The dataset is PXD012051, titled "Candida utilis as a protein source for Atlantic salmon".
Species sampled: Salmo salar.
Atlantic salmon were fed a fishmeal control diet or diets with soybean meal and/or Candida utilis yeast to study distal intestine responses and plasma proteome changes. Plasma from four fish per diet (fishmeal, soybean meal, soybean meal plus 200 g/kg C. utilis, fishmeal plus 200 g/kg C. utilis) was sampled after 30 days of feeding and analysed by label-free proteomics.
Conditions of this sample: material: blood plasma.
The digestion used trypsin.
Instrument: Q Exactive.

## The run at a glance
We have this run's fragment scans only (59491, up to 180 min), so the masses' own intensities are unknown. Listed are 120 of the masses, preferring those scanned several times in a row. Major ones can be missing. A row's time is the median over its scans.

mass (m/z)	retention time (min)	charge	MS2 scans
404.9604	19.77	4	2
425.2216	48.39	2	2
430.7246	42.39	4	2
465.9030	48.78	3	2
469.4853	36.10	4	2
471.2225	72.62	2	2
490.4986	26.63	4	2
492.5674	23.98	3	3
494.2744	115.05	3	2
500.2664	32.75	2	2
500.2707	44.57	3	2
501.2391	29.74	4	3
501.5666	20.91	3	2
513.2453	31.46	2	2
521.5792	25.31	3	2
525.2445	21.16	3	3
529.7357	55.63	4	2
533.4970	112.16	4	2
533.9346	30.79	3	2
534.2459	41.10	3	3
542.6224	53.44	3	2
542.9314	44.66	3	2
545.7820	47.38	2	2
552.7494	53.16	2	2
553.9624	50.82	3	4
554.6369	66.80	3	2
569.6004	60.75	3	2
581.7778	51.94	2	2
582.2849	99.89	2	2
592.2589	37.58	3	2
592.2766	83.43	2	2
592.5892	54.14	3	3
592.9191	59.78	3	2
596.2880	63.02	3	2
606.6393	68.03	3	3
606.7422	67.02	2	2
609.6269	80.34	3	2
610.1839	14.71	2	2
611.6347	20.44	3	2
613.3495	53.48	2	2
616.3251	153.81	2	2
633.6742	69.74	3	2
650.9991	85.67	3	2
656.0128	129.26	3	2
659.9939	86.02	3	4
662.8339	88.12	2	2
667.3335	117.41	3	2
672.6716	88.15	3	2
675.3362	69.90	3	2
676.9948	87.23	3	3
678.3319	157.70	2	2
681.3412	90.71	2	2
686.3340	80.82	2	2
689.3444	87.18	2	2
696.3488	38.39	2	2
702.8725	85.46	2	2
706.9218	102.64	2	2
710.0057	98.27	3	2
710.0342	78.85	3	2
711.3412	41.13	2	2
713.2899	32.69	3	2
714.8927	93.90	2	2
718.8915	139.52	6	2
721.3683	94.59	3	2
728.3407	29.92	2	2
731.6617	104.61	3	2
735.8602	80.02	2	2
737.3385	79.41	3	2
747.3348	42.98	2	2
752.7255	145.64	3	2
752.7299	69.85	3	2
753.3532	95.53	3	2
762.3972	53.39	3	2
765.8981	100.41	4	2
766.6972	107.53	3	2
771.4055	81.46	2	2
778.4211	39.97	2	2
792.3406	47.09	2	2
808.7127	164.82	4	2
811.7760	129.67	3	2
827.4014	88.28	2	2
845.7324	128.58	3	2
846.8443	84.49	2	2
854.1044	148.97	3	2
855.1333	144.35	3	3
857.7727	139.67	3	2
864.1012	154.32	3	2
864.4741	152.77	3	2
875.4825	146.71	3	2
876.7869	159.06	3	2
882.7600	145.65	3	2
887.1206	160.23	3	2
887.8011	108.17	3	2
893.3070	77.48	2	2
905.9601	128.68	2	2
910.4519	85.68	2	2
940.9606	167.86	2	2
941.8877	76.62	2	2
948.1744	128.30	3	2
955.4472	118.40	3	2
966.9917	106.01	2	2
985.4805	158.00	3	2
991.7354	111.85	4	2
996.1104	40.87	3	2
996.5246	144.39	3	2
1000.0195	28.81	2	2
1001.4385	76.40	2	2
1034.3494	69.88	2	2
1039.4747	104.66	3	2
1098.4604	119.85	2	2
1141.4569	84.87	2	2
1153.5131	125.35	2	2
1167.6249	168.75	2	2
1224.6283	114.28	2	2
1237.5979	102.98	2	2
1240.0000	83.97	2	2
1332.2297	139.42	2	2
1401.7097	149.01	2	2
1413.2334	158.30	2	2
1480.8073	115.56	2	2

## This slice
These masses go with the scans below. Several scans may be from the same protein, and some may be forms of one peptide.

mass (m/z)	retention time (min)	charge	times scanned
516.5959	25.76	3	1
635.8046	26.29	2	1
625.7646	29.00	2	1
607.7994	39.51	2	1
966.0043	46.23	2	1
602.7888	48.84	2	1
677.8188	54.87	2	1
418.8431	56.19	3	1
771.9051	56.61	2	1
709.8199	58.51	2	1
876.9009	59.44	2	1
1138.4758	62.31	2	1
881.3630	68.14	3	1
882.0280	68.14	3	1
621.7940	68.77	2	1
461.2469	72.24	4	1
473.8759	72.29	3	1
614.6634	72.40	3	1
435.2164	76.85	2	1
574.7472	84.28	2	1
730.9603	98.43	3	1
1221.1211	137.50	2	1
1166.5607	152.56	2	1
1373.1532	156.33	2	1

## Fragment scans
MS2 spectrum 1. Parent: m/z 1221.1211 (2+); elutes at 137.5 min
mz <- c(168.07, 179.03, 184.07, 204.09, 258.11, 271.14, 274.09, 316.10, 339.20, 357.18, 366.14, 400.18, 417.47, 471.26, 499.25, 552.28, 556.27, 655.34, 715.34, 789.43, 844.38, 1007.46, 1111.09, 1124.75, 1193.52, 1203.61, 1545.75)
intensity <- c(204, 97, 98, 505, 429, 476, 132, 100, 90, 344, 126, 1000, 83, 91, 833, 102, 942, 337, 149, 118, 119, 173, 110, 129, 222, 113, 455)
Putative peptide: [Carbamyl]-VQEVGVLQPAAISVYEYYNQK (90%)
Source protein: Complement C3 (LOC106595495, A0A1S3QRL5)
Annotated peaks: 552.28 y4, 715.34 y5, 844.38 y6, 1545.75 y13, 271.14 b2, 400.18 b3, 499.25 b4, 556.27 b5, 655.34 b6, 471.26 a4, 258.11 internal QE, 339.20 internal LQP, 357.18 internal QEV

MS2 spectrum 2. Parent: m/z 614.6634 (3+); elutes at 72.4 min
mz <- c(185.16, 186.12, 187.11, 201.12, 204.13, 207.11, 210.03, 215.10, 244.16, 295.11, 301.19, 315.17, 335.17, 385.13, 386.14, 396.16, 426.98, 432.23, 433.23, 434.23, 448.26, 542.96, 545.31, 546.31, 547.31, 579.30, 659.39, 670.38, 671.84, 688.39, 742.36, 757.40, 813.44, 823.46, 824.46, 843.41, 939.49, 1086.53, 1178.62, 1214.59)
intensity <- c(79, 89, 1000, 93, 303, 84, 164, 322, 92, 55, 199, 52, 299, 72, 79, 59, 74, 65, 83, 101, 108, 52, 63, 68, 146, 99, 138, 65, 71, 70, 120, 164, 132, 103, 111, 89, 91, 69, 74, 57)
Putative peptide: DVLGLKQDKTYMIMGK picked at isotope +2 (99%)
Source protein: Complement C3 (LOC106595495, A0A1S3QRL5)
Annotated peaks: 204.13 y2, 335.17 y3, 448.26 y4, 579.30 y5, 742.36 y6, 843.41 y7, 1086.53 y9, 1214.59 y10, 671.84 y11²⁺, 813.44 y14²⁺, 215.10 b2, 186.12 y2-H2O, 187.11 a2, 295.11 internal YM, 396.16 internal TYM

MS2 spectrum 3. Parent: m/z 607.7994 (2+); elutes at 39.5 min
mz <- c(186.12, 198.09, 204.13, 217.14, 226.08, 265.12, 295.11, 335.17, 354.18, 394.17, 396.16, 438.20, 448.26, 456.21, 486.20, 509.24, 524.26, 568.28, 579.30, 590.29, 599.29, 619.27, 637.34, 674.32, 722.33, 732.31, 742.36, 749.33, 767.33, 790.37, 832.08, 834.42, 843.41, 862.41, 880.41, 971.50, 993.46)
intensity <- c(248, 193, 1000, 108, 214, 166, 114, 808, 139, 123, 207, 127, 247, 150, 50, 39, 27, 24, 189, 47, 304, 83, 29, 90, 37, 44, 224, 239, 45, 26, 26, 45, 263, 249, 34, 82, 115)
Putative peptide: QDKTYMIMGK (99%)
Source protein: Complement C3 (LOC106595495, A0A1S3QRL5)
Annotated peaks: 204.13 y2, 335.17 y3, 448.26 y4, 579.30 y5, 742.36 y6, 843.41 y7, 971.50 y8, 767.33 b6, 880.41 b7, 186.12 y2-H2O, 226.08 b2-H2O, 354.18 b3-H2O, 456.21 b4-NH3, 619.27 b5-NH3, 749.33 b6-H2O, 862.41 b7-H2O, 993.46 b8-H2O, 599.29 precursor-NH3²⁺, 265.12 internal TY, 295.11 internal YM, 396.16 internal TYM, 509.24 internal TYMI

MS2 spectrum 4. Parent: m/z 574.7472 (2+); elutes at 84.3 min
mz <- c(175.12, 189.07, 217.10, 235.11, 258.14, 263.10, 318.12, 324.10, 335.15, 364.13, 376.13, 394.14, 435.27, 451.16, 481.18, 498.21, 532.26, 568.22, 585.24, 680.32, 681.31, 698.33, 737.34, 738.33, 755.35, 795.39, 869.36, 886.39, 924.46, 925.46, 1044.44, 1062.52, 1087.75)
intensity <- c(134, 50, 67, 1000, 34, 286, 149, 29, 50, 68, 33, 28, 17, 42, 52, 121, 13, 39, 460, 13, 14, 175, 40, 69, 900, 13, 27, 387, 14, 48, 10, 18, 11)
Putative peptide: DFMGLSYC[Carbamidomethyl]R (99%)
Source protein: Complement C3 (LOC106595495, A0A1S3QRL5)
Annotated peaks: 175.12 y1, 335.15 y2, 498.21 y3, 585.24 y4, 698.33 y5, 755.35 y6, 886.39 y7, 263.10 b2, 394.14 b3, 451.16 b4, 318.12 y2-NH3, 481.18 y3-NH3, 568.22 y4-NH3, 680.32 y5-H2O, 681.31 y5-NH3, 737.34 y6-H2O, 738.33 y6-NH3, 869.36 y7-NH3, 376.13 b3-H2O, 235.11 a2, 189.07 internal MG, 258.14 internal GLS, 324.10 internal YC[Carbamidomethyl]

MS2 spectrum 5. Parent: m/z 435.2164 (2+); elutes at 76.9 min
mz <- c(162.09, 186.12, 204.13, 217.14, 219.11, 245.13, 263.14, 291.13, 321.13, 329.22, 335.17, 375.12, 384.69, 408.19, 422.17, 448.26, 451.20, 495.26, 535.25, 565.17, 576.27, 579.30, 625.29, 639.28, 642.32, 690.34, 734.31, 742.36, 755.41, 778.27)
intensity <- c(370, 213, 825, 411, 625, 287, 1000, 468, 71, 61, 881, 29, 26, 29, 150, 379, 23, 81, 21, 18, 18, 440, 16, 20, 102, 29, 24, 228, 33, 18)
Compared with scan 3, the neutral mass is about 345.17 Da lighter. Shared peaks include that scan's y2, y3, y4, y5 and y6. Shifted by that mass: that scan's b6 to 422.17 (b3 here), b7 to 535.25 (b4 here).
Putative peptide: [Delta:H(2)C(2)]-TYMIMGK (90%)
Source protein: Complement C3 (LOC106595495, A0A1S3QRL5)
Annotated peaks: 204.13 y2, 335.17 y3, 448.26 y4, 579.30 y5, 742.36 y6, 291.13 b2, 422.17 b3, 535.25 b4, 186.12 y2-H2O, 263.14 a2, 217.14 internal MI-CO, 245.13 internal MI

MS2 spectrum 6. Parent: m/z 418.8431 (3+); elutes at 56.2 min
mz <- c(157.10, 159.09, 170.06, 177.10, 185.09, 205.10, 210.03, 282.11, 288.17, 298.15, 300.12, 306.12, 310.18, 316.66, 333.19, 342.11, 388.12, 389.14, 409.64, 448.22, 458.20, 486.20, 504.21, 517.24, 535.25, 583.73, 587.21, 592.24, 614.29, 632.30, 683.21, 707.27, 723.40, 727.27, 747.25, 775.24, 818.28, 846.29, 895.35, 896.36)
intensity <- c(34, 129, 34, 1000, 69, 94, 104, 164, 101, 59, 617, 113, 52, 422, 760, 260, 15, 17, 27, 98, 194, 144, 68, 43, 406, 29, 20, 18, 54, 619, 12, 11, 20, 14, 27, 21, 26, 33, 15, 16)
Putative peptide: AC[Carbamidomethyl]GAGLDYVYK and a calcium ion in place of two protons (+37.947 Da), position not fixed by the fragments (40%)
Source protein: Complement C3 (LOC106595495, A0A1S3QRL5), if the peptide is right
Annotated peaks: 310.18 y2, 592.24 y10²⁺, 683.21 b7, 846.29 b8, 707.27 y5-H2O, 583.73 y10-NH3²⁺, 818.28 a8

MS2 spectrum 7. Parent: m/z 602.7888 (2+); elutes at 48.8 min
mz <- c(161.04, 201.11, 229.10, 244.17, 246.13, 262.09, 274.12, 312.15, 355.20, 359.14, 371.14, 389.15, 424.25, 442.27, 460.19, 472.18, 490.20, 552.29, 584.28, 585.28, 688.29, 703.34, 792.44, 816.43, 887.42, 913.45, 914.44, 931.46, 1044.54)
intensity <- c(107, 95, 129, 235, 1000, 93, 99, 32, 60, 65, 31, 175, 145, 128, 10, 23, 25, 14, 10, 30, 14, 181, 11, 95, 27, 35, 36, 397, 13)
Putative peptide: C[Carbamidomethyl]IDITC[Carbamidomethyl]PTPK (99%)
Source protein: C4b-binding protein alpha chain-like isoform X1 (LOC106612146, A0ABM3FA09)
Annotated peaks: 244.17 y2, 442.27 y4, 703.34 y6, 816.43 y7, 931.46 y8, 1044.54 y9, 274.12 b2, 389.15 b3, 424.25 y4-H2O, 584.28 y5-H2O, 913.45 y8-H2O, 371.14 b3-H2O, 246.13 a2, 262.09 internal TC[Carbamidomethyl], 359.14 internal TC[Carbamidomethyl]P, 460.19 internal TC[Carbamidomethyl]PT, 490.20 internal DITC[Carbamidomethyl]

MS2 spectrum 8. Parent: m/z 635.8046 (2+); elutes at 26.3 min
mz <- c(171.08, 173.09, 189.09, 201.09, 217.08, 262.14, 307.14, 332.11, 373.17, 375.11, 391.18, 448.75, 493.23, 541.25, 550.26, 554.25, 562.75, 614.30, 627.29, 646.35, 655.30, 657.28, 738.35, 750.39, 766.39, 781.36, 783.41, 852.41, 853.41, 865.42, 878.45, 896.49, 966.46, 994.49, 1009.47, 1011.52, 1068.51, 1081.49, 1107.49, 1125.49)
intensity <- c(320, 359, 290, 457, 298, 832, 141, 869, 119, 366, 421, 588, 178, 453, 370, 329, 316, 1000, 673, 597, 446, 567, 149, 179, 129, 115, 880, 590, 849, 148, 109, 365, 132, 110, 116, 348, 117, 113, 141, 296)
Putative peptide: [Carbamyl]-SEDLHRVEDK (90%)
Source protein: Complement C3 (LOC106595495, A0A1S3QRL5)
Annotated peaks: 262.14 y2, 391.18 y3, 646.35 y5, 783.41 y6, 896.49 y7, 448.75 y7²⁺, 1011.52 y8, 375.11 b3, 781.36 b6, 1009.47 b8, 562.75 b9²⁺, 373.17 y3-H2O, 994.49 y8-NH3, 627.29 precursor-NH3²⁺

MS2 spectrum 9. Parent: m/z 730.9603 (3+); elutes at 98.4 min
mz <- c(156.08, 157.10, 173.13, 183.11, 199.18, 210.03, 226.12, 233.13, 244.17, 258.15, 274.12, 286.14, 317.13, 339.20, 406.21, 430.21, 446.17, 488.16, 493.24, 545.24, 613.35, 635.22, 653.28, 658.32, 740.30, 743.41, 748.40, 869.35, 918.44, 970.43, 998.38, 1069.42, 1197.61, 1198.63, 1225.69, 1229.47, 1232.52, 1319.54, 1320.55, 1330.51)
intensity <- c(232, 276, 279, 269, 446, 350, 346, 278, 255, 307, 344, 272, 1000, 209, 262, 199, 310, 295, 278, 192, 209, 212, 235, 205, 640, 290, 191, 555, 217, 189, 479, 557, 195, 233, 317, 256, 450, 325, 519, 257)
Putative peptide: [Carbamyl]-LC[Carbamidomethyl]LGDVC[Carbamidomethyl]TC[Carbamidomethyl]AEESC[Carbamidomethyl]SMQK (85%)
Source protein: Complement C3 (LOC106595495, A0A1S3QRL5)
Annotated peaks: 406.21 y3, 493.24 y4, 653.28 y5, 740.30 y6, 869.35 y7, 998.38 y8, 1069.42 y9, 1229.47 y10, 1330.51 y11, 157.10 b1, 317.13 b2, 430.21 b3, 258.15 y2-NH3, 274.12 internal C[Carbamidomethyl]L, 286.14 internal LGD, 446.17 internal C[Carbamidomethyl]LGD

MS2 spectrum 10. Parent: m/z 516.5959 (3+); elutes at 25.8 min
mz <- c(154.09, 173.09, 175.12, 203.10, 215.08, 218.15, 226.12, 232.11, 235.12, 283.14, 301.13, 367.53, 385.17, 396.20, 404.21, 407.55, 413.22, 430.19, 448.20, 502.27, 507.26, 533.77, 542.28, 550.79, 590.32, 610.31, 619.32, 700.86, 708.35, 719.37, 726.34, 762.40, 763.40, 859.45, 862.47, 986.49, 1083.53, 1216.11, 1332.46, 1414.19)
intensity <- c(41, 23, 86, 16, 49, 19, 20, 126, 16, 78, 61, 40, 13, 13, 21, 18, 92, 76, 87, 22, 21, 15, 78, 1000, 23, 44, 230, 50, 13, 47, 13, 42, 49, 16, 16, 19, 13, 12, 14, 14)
Putative peptide: FYHPQREGGTLSR (99%)
Source protein: Complement C3 (LOC106595495, A0A1S3QRL5)
Annotated peaks: 175.12 y1, 590.32 y6, 719.37 y7, 502.27 y9²⁺, 550.79 y10²⁺, 367.53 y10³⁺, 619.32 y11²⁺, 413.22 y11³⁺, 700.86 y12²⁺, 448.20 b3, 542.28 y10-NH3²⁺, 610.31 y11-H2O²⁺, 430.19 b3-H2O, 283.14 a2, 226.12 internal PQ, 235.12 internal HP

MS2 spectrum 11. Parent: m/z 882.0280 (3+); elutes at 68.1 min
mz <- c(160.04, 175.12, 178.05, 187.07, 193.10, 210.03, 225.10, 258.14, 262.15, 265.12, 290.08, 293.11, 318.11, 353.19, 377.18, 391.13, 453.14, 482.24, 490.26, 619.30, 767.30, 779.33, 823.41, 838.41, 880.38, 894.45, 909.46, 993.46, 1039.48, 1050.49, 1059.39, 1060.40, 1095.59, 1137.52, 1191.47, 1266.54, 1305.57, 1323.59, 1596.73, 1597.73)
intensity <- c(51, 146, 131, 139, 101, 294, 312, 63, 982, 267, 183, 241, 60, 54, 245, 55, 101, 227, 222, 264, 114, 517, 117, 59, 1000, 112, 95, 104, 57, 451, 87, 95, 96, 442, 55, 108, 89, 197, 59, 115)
Putative peptide: YEC[Carbamidomethyl]EKGYEMEGESGLTC[Carbamidomethyl]EIDSR picked at isotope +2 (99%)
Source protein: C4b-binding protein alpha chain-like isoform X1 (LOC106612146, A0ABM3FA09)
Annotated peaks: 175.12 y1, 262.15 y2, 377.18 y3, 490.26 y4, 619.30 y5, 779.33 y6, 880.38 y7, 993.46 y8, 1050.49 y9, 1137.52 y10, 1323.59 y12, 293.11 b2, 453.14 b3, 767.30 b6, 1305.57 y12-H2O, 265.12 a2, 187.07 internal EG, 258.14 internal EK, 290.08 internal EC[Carbamidomethyl], 318.11 internal MEG, 391.13 internal TC[Carbamidomethyl]E

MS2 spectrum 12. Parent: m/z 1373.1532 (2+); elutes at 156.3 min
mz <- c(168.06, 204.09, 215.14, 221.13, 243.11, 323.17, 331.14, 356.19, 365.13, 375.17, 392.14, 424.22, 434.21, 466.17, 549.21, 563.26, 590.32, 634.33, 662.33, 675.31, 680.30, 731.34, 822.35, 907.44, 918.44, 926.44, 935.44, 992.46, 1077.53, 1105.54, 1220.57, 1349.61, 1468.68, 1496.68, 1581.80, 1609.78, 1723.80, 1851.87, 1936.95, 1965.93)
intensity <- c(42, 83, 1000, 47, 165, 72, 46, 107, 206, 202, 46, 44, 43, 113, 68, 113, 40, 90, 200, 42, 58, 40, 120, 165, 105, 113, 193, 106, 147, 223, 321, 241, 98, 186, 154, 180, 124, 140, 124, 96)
Putative peptide: NYREVC[Carbamidomethyl]LGIDEFINQITTFGC[Carbamidomethyl]PV (99%)
Source protein: Complement C3 (LOC106595495, A0A1S3QRL5)
Annotated peaks: 215.14 y2, 375.17 y3, 680.30 y6, 434.21 b3, 563.26 b4, 662.33 b5, 822.35 b6, 935.44 b7, 992.46 b8, 1105.54 b9, 1220.57 b10, 1349.61 b11, 675.31 b11²⁺, 1496.68 b12, 1609.78 b13, 1723.80 b14, 1851.87 b15, 926.44 b15²⁺, 634.33 a5, 907.44 a7, 1468.68 a12, 243.11 internal NQ, 331.14 internal C[Carbamidomethyl]LG, 356.19 internal INQ, 365.13 internal FGC[Carbamidomethyl], 392.14 internal DEF, 466.17 internal TFGC[Carbamidomethyl]

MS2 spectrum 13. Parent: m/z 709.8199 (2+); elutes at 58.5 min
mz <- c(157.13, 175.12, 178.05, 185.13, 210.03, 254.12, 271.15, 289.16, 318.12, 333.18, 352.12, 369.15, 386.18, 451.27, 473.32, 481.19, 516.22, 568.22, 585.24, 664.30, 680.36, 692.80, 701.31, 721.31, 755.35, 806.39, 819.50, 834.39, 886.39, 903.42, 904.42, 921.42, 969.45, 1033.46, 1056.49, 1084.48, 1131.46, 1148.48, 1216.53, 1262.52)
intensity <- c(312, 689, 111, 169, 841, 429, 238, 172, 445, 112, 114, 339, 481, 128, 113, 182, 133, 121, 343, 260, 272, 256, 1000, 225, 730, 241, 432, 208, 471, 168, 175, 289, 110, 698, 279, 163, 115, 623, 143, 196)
Against scan 4, the neutral mass is about 270.15 Da heavier. The peaks in common include scan 4's y1, y4, y6 and y7. Shifted by that mass: scan 4's b4 to 721.31 (b6 here).
Putative peptide: NRDFMGLSYC[Carbamidomethyl]R (99%)
Source protein: Complement C3 (LOC106595495, A0A1S3QRL5)
Annotated peaks: 175.12 y1, 585.24 y4, 755.35 y6, 886.39 y7, 1033.46 y8, 1148.48 y9, 271.15 b2, 386.18 b3, 721.31 b6, 834.39 b7, 921.42 b8, 1084.48 b9, 318.12 y2-NH3, 481.19 y3-NH3, 568.22 y4-NH3, 1131.46 y9-NH3, 254.12 b2-NH3, 369.15 b3-NH3, 516.22 b4-NH3, 903.42 b8-H2O, 806.39 a7, 1056.49 a9, 701.31 precursor-NH3²⁺, 904.42 b8-H2O+i

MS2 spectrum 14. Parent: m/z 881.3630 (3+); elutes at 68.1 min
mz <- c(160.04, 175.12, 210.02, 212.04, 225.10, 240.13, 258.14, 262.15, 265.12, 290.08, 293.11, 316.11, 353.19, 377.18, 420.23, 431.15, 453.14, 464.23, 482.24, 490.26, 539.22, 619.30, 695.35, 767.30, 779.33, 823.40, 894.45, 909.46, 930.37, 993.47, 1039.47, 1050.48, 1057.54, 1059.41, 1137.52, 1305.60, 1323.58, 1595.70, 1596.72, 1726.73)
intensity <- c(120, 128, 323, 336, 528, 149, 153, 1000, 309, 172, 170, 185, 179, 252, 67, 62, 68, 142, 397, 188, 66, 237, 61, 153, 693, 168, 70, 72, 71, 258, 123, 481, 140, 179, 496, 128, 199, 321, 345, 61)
Putative peptide: YEC[Carbamidomethyl]EKGYEMEGESGLTC[Carbamidomethyl]EIDSR (99%)
Source protein: C4b-binding protein alpha chain-like isoform X1 (LOC106612146, A0ABM3FA09)
Annotated peaks: 175.12 y1, 262.15 y2, 377.18 y3, 490.26 y4, 619.30 y5, 779.33 y6, 993.47 y8, 1050.48 y9, 1137.52 y10, 1323.58 y12, 293.11 b2, 453.14 b3, 767.30 b6, 930.37 b7, 1059.41 b8, 265.12 a2, 240.13 internal EK-H2O, 258.14 internal EK, 290.08 internal EC[Carbamidomethyl]

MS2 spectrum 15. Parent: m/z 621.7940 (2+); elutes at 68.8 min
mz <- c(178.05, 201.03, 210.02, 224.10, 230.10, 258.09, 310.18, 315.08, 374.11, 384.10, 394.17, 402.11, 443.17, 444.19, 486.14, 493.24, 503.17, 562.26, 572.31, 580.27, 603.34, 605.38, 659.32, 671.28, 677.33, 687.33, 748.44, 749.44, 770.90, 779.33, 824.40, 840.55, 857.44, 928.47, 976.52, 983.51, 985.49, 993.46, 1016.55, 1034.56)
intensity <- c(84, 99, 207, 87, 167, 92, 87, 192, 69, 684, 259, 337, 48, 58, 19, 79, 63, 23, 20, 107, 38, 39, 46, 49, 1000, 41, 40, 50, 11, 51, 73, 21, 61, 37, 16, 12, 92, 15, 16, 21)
Putative peptide: [Delta:H(2)C(2)]-AC[Carbamidomethyl]GAGLDYVYK (75%)
Source protein: Complement C3 (LOC106595495, A0A1S3QRL5), if the peptide is right
Annotated peaks: 310.18 y2, 572.31 y4, 687.33 y5, 857.44 y7, 928.47 y8, 985.49 y9, 258.09 b2, 443.17 b5, 671.28 b7, 230.10 a2

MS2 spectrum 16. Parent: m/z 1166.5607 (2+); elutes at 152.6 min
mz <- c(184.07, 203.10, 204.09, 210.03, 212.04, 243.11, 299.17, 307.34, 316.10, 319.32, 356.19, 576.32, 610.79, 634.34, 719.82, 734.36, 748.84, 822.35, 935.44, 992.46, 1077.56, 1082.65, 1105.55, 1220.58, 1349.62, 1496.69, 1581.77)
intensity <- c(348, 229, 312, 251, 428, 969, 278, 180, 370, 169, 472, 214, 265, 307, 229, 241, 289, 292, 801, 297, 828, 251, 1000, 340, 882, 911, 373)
Relative to scan 12, the neutral mass is about 413.18 Da lighter. Shared peaks include that scan's b6, b7, b8, b9, b10, b11 and b12.
Putative peptide: NYREVC[Carbamidomethyl]LGIDEFINQITTF (90%)
Source protein: Complement C3 (LOC106595495, A0A1S3QRL5)
Annotated peaks: 822.35 b6, 935.44 b7, 992.46 b8, 1105.55 b9, 1220.58 b10, 610.79 b10²⁺, 1349.62 b11, 1496.69 b12, 748.84 b12²⁺, 1077.56 a9, 203.10 internal TT, 243.11 internal NQ, 356.19 internal INQ

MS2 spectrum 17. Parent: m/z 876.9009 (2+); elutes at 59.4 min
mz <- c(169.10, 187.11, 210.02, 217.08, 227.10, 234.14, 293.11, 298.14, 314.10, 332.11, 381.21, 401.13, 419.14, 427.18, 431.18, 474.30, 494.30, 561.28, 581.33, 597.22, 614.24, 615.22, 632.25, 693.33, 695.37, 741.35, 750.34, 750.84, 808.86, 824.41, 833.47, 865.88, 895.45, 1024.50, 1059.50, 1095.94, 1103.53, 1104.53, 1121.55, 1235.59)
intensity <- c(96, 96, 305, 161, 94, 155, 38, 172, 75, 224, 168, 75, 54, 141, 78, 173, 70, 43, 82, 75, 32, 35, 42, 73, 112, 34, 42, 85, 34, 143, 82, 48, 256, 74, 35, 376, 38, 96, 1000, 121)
Putative peptide: VSEDSNPEAENSLFSK (99%)
Source protein: C4b-binding protein alpha chain-like isoform X1 (LOC106612146, A0ABM3FA09)
Annotated peaks: 234.14 y2, 381.21 y3, 494.30 y4, 581.33 y5, 695.37 y6, 824.41 y7, 895.45 y8, 1024.50 y9, 1121.55 y10, 561.28 y10²⁺, 1235.59 y11, 187.11 b2, 431.18 b4, 632.25 b6, 1103.53 y10-H2O, 1104.53 y10-NH3, 169.10 b2-H2O, 298.14 b3-H2O, 614.24 b6-H2O, 615.22 b6-NH3, 217.08 internal SE, 227.10 internal PE, 314.10 internal SED-H2O, 332.11 internal SED, 427.18 internal PEAE

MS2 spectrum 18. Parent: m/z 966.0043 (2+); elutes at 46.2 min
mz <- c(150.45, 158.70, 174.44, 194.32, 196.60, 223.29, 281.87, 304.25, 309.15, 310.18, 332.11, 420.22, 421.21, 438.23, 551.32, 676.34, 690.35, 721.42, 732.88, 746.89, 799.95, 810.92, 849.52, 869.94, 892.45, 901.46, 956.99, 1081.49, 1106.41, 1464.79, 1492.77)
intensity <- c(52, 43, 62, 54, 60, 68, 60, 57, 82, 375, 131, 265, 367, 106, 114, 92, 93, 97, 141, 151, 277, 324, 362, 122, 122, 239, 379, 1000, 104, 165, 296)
Putative peptide: SEDLHRVEDKGLLQYK picked at isotope +1 (90%)
Source protein: Complement C3 (LOC106595495, A0A1S3QRL5)
Annotated peaks: 310.18 y2, 438.23 y3, 551.32 y4, 721.42 y6, 849.52 y7, 799.95 y13²⁺, 332.11 b3, 1081.49 b9, 690.35 b12²⁺, 1492.77 b13, 746.89 b13²⁺, 810.92 b14²⁺, 892.45 b15²⁺, 420.22 y3-H2O, 421.21 y3-NH3, 956.99 precursor-NH3²⁺

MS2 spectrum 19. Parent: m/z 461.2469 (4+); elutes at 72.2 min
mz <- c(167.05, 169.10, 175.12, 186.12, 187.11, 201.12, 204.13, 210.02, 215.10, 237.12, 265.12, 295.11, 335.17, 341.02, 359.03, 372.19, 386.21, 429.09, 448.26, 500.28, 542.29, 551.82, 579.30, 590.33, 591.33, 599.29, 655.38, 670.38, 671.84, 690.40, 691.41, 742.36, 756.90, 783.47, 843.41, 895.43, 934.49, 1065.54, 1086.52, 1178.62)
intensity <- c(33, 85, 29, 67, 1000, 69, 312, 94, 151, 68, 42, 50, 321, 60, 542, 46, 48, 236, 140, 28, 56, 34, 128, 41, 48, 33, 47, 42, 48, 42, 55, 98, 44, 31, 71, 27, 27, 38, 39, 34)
Putative peptide: DVLGLKQDKTYMIMGK picked at isotope +2 (99%)
Source protein: Complement C3 (LOC106595495, A0A1S3QRL5)
Annotated peaks: 204.13 y2, 335.17 y3, 448.26 y4, 579.30 y5, 742.36 y6, 843.41 y7, 1086.52 y9, 671.84 y11²⁺, 756.90 y13²⁺, 215.10 b2, 186.12 y2-H2O, 599.29 y10-NH3²⁺, 187.11 a2, 237.12 internal TY-CO, 265.12 internal TY, 295.11 internal YM, 372.19 internal KQD, 500.28 internal KQDK

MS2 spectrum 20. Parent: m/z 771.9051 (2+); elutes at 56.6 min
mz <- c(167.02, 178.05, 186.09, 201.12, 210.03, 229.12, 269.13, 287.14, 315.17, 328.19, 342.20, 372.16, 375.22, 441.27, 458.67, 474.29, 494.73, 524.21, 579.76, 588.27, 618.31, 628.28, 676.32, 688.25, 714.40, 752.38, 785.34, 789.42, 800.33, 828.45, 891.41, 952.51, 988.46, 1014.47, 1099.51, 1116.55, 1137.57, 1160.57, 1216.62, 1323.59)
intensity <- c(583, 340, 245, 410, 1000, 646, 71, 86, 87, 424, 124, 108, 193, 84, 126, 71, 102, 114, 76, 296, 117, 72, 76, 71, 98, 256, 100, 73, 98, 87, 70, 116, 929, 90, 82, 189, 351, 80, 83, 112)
Putative peptide: DLVVKPGTDEGVEGK (99%)
Source protein: Complement C3 (LOC106595495, A0A1S3QRL5)
Annotated peaks: 618.31 y6, 891.41 y9, 988.46 y10, 494.73 y10²⁺, 1116.55 y11, 714.40 y14²⁺, 229.12 b2, 328.19 b3, 315.17 y3-H2O, 1099.51 y11-NH3, 201.12 a2

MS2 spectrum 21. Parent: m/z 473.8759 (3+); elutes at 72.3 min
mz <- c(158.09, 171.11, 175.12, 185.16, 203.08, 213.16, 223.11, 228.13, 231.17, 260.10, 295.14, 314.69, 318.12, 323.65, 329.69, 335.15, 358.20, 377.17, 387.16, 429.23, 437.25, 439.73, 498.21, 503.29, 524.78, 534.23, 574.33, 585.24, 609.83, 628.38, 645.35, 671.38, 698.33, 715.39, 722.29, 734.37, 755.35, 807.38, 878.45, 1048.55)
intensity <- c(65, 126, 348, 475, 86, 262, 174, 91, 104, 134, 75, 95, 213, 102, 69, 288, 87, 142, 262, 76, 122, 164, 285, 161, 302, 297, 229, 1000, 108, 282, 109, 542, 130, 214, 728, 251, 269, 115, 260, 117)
Compared with scan 13, the neutral mass is about 0.98 Da heavier. Shared peaks include scan 13's y1, y4 and y6. Shifted by that mass: scan 13's b3 to 387.16, b6 to 722.29.
Putative peptide: N[Deamidated]RDFMGLSYC[Carbamidomethyl]R (98%)
Source protein: Complement C3 (LOC106595495, A0A1S3QRL5)
Annotated peaks: 175.12 y1, 335.15 y2, 498.21 y3, 585.24 y4, 698.33 y5, 755.35 y6, 387.16 b3, 534.23 b4, 722.29 b6, 158.09 y1-NH3, 318.12 y2-NH3, 171.11 internal GL

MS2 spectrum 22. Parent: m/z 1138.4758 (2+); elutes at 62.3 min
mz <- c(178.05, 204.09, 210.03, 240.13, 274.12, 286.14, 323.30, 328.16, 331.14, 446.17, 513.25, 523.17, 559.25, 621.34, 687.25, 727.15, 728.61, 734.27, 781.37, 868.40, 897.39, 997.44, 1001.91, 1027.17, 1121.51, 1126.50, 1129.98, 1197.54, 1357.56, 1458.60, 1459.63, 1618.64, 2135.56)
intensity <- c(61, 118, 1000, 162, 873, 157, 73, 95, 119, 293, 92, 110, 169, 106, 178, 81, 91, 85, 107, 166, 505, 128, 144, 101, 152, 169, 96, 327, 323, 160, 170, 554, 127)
Putative peptide: LC[Carbamidomethyl]LGDVC[Carbamidomethyl]TC[Carbamidomethyl]AEESC[Carbamidomethyl]SMQKK (99%)
Source protein: Complement C3 (LOC106595495, A0A1S3QRL5)
Annotated peaks: 621.34 y5, 781.37 y6, 868.40 y7, 997.44 y8, 1126.50 y9, 1197.54 y10, 1357.56 y11, 1458.60 y12, 1618.64 y13, 1001.91 y17²⁺, 274.12 b2, 559.25 b5, 1129.98 precursor-NH3²⁺, 286.14 internal LGD, 331.14 internal C[Carbamidomethyl]LG, 446.17 internal C[Carbamidomethyl]LGD

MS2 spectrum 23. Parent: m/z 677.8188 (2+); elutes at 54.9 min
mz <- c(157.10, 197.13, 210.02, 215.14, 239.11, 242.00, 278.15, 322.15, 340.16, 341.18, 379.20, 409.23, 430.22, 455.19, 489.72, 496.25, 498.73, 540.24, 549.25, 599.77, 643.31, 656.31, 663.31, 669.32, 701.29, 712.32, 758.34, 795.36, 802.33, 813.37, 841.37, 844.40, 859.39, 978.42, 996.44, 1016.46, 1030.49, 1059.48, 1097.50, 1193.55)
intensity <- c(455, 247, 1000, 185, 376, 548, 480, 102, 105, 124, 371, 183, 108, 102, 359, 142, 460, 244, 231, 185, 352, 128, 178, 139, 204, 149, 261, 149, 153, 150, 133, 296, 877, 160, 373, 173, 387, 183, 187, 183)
Putative peptide: [Carbamyl]-LTTHTDTYTMK (90%)
Source protein: Complement C3 (LOC106595495, A0A1S3QRL5)
Annotated peaks: 278.15 y2, 379.20 y3, 643.31 y5, 758.34 y6, 859.39 y7, 996.44 y8, 498.73 y8²⁺, 1097.50 y9, 549.25 y9²⁺, 599.77 y10²⁺, 157.10 b1, 496.25 b4, 712.32 b6, 813.37 b7, 841.37 y7-H2O, 489.72 y8-H2O²⁺, 540.24 y9-H2O²⁺, 341.18 b3-H2O, 795.36 b7-H2O, 1059.48 b9-H2O, 239.11 internal TH, 322.15 internal TTH-H2O, 340.16 internal TTH, 455.19 internal THTD

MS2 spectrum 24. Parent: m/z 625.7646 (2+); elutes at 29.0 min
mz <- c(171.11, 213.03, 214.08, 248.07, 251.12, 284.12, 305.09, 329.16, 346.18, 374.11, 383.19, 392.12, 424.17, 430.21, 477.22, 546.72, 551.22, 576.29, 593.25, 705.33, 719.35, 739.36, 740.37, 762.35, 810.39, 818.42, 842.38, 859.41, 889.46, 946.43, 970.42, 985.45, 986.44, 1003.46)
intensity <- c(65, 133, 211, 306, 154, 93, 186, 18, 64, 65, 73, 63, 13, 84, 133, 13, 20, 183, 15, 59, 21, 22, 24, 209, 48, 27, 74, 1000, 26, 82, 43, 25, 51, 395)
Putative peptide: SC[Carbamidomethyl]GSPGEVMNGR (99%)
Source protein: C4b-binding protein alpha chain-like isoform X1 (LOC106612146, A0ABM3FA09)
Annotated peaks: 346.18 y3, 477.22 y4, 576.29 y5, 705.33 y6, 762.35 y7, 859.41 y8, 430.21 y8²⁺, 1003.46 y10, 248.07 b2, 305.09 b3, 392.12 b4, 329.16 y3-NH3, 842.38 y8-NH3, 985.45 y10-H2O, 986.44 y10-NH3, 374.11 b4-H2O, 284.12 internal PGE, 383.19 internal PGEV

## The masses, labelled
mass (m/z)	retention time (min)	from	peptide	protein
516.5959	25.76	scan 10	FYHPQREGGTLSR	Complement C3 (A0A1S3QRL5)
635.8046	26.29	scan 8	[Carbamyl]-SEDLHRVEDK	Complement C3 (A0A1S3QRL5)
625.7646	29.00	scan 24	SC[Carbamidomethyl]GSPGEVMNGR	C4b-binding protein alpha chain-like isoform X1 (A0ABM3FA09)
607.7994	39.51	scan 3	QDKTYMIMGK	Complement C3 (A0A1S3QRL5)
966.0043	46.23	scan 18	SEDLHRVEDKGLLQYK picked at isotope +1	Complement C3 (A0A1S3QRL5)
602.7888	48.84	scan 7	C[Carbamidomethyl]IDITC[Carbamidomethyl]PTPK	C4b-binding protein alpha chain-like isoform X1 (A0ABM3FA09)
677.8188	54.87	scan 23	[Carbamyl]-LTTHTDTYTMK	Complement C3 (A0A1S3QRL5)
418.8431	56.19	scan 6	AC[Carbamidomethyl]GAGLDYVYK plus a calcium ion in place of two protons (+37.947 Da), site not determined (only a guess)	Complement C3 (A0A1S3QRL5), if the peptide is right
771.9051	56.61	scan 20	DLVVKPGTDEGVEGK	Complement C3 (A0A1S3QRL5)
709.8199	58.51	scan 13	NRDFMGLSYC[Carbamidomethyl]R	Complement C3 (A0A1S3QRL5)
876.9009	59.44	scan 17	VSEDSNPEAENSLFSK	C4b-binding protein alpha chain-like isoform X1 (A0ABM3FA09)
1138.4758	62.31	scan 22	LC[Carbamidomethyl]LGDVC[Carbamidomethyl]TC[Carbamidomethyl]AEESC[Carbamidomethyl]SMQKK	Complement C3 (A0A1S3QRL5)
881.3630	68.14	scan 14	YEC[Carbamidomethyl]EKGYEMEGESGLTC[Carbamidomethyl]EIDSR	C4b-binding protein alpha chain-like isoform X1 (A0ABM3FA09)
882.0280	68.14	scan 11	YEC[Carbamidomethyl]EKGYEMEGESGLTC[Carbamidomethyl]EIDSR picked at isotope +2	C4b-binding protein alpha chain-like isoform X1 (A0ABM3FA09)
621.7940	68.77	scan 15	[Delta:H(2)C(2)]-AC[Carbamidomethyl]GAGLDYVYK (uncertain)	Complement C3 (A0A1S3QRL5), if the peptide is right
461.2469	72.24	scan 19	DVLGLKQDKTYMIMGK picked at isotope +2	Complement C3 (A0A1S3QRL5)
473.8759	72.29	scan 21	N[Deamidated]RDFMGLSYC[Carbamidomethyl]R	Complement C3 (A0A1S3QRL5)
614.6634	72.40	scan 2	DVLGLKQDKTYMIMGK picked at isotope +2	Complement C3 (A0A1S3QRL5)
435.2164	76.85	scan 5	[Delta:H(2)C(2)]-TYMIMGK	Complement C3 (A0A1S3QRL5)
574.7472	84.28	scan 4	DFMGLSYC[Carbamidomethyl]R	Complement C3 (A0A1S3QRL5)
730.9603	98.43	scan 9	[Carbamyl]-LC[Carbamidomethyl]LGDVC[Carbamidomethyl]TC[Carbamidomethyl]AEESC[Carbamidomethyl]SMQK	Complement C3 (A0A1S3QRL5)
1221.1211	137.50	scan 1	[Carbamyl]-VQEVGVLQPAAISVYEYYNQK	Complement C3 (A0A1S3QRL5)
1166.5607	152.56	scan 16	NYREVC[Carbamidomethyl]LGIDEFINQITTF	Complement C3 (A0A1S3QRL5)
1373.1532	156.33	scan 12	NYREVC[Carbamidomethyl]LGIDEFINQITTFGC[Carbamidomethyl]PV	Complement C3 (A0A1S3QRL5)

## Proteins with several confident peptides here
- Scans 1, 2, 3, 4, 5, 8, 9, 10, 12, 13, 16, 18, 19, 20, 21, 22 and 23: 15 peptides of Complement C3 (LOC106595495, A0A1S3QRL5). These scans cover residues 1466-1486, 1491-1522, 1551-1561, 1563-1620 and 1642-1664 of its 1664 residues. Scans 6 and 15 may belong here too.
- Scans 7, 11, 14, 17 and 24: 4 peptides of C4b-binding protein alpha chain-like isoform X1 (LOC106612146, A0ABM3FA09). These scans cover residues 90-101, 205-214, 236-257 and 267-282 of its 313 residues.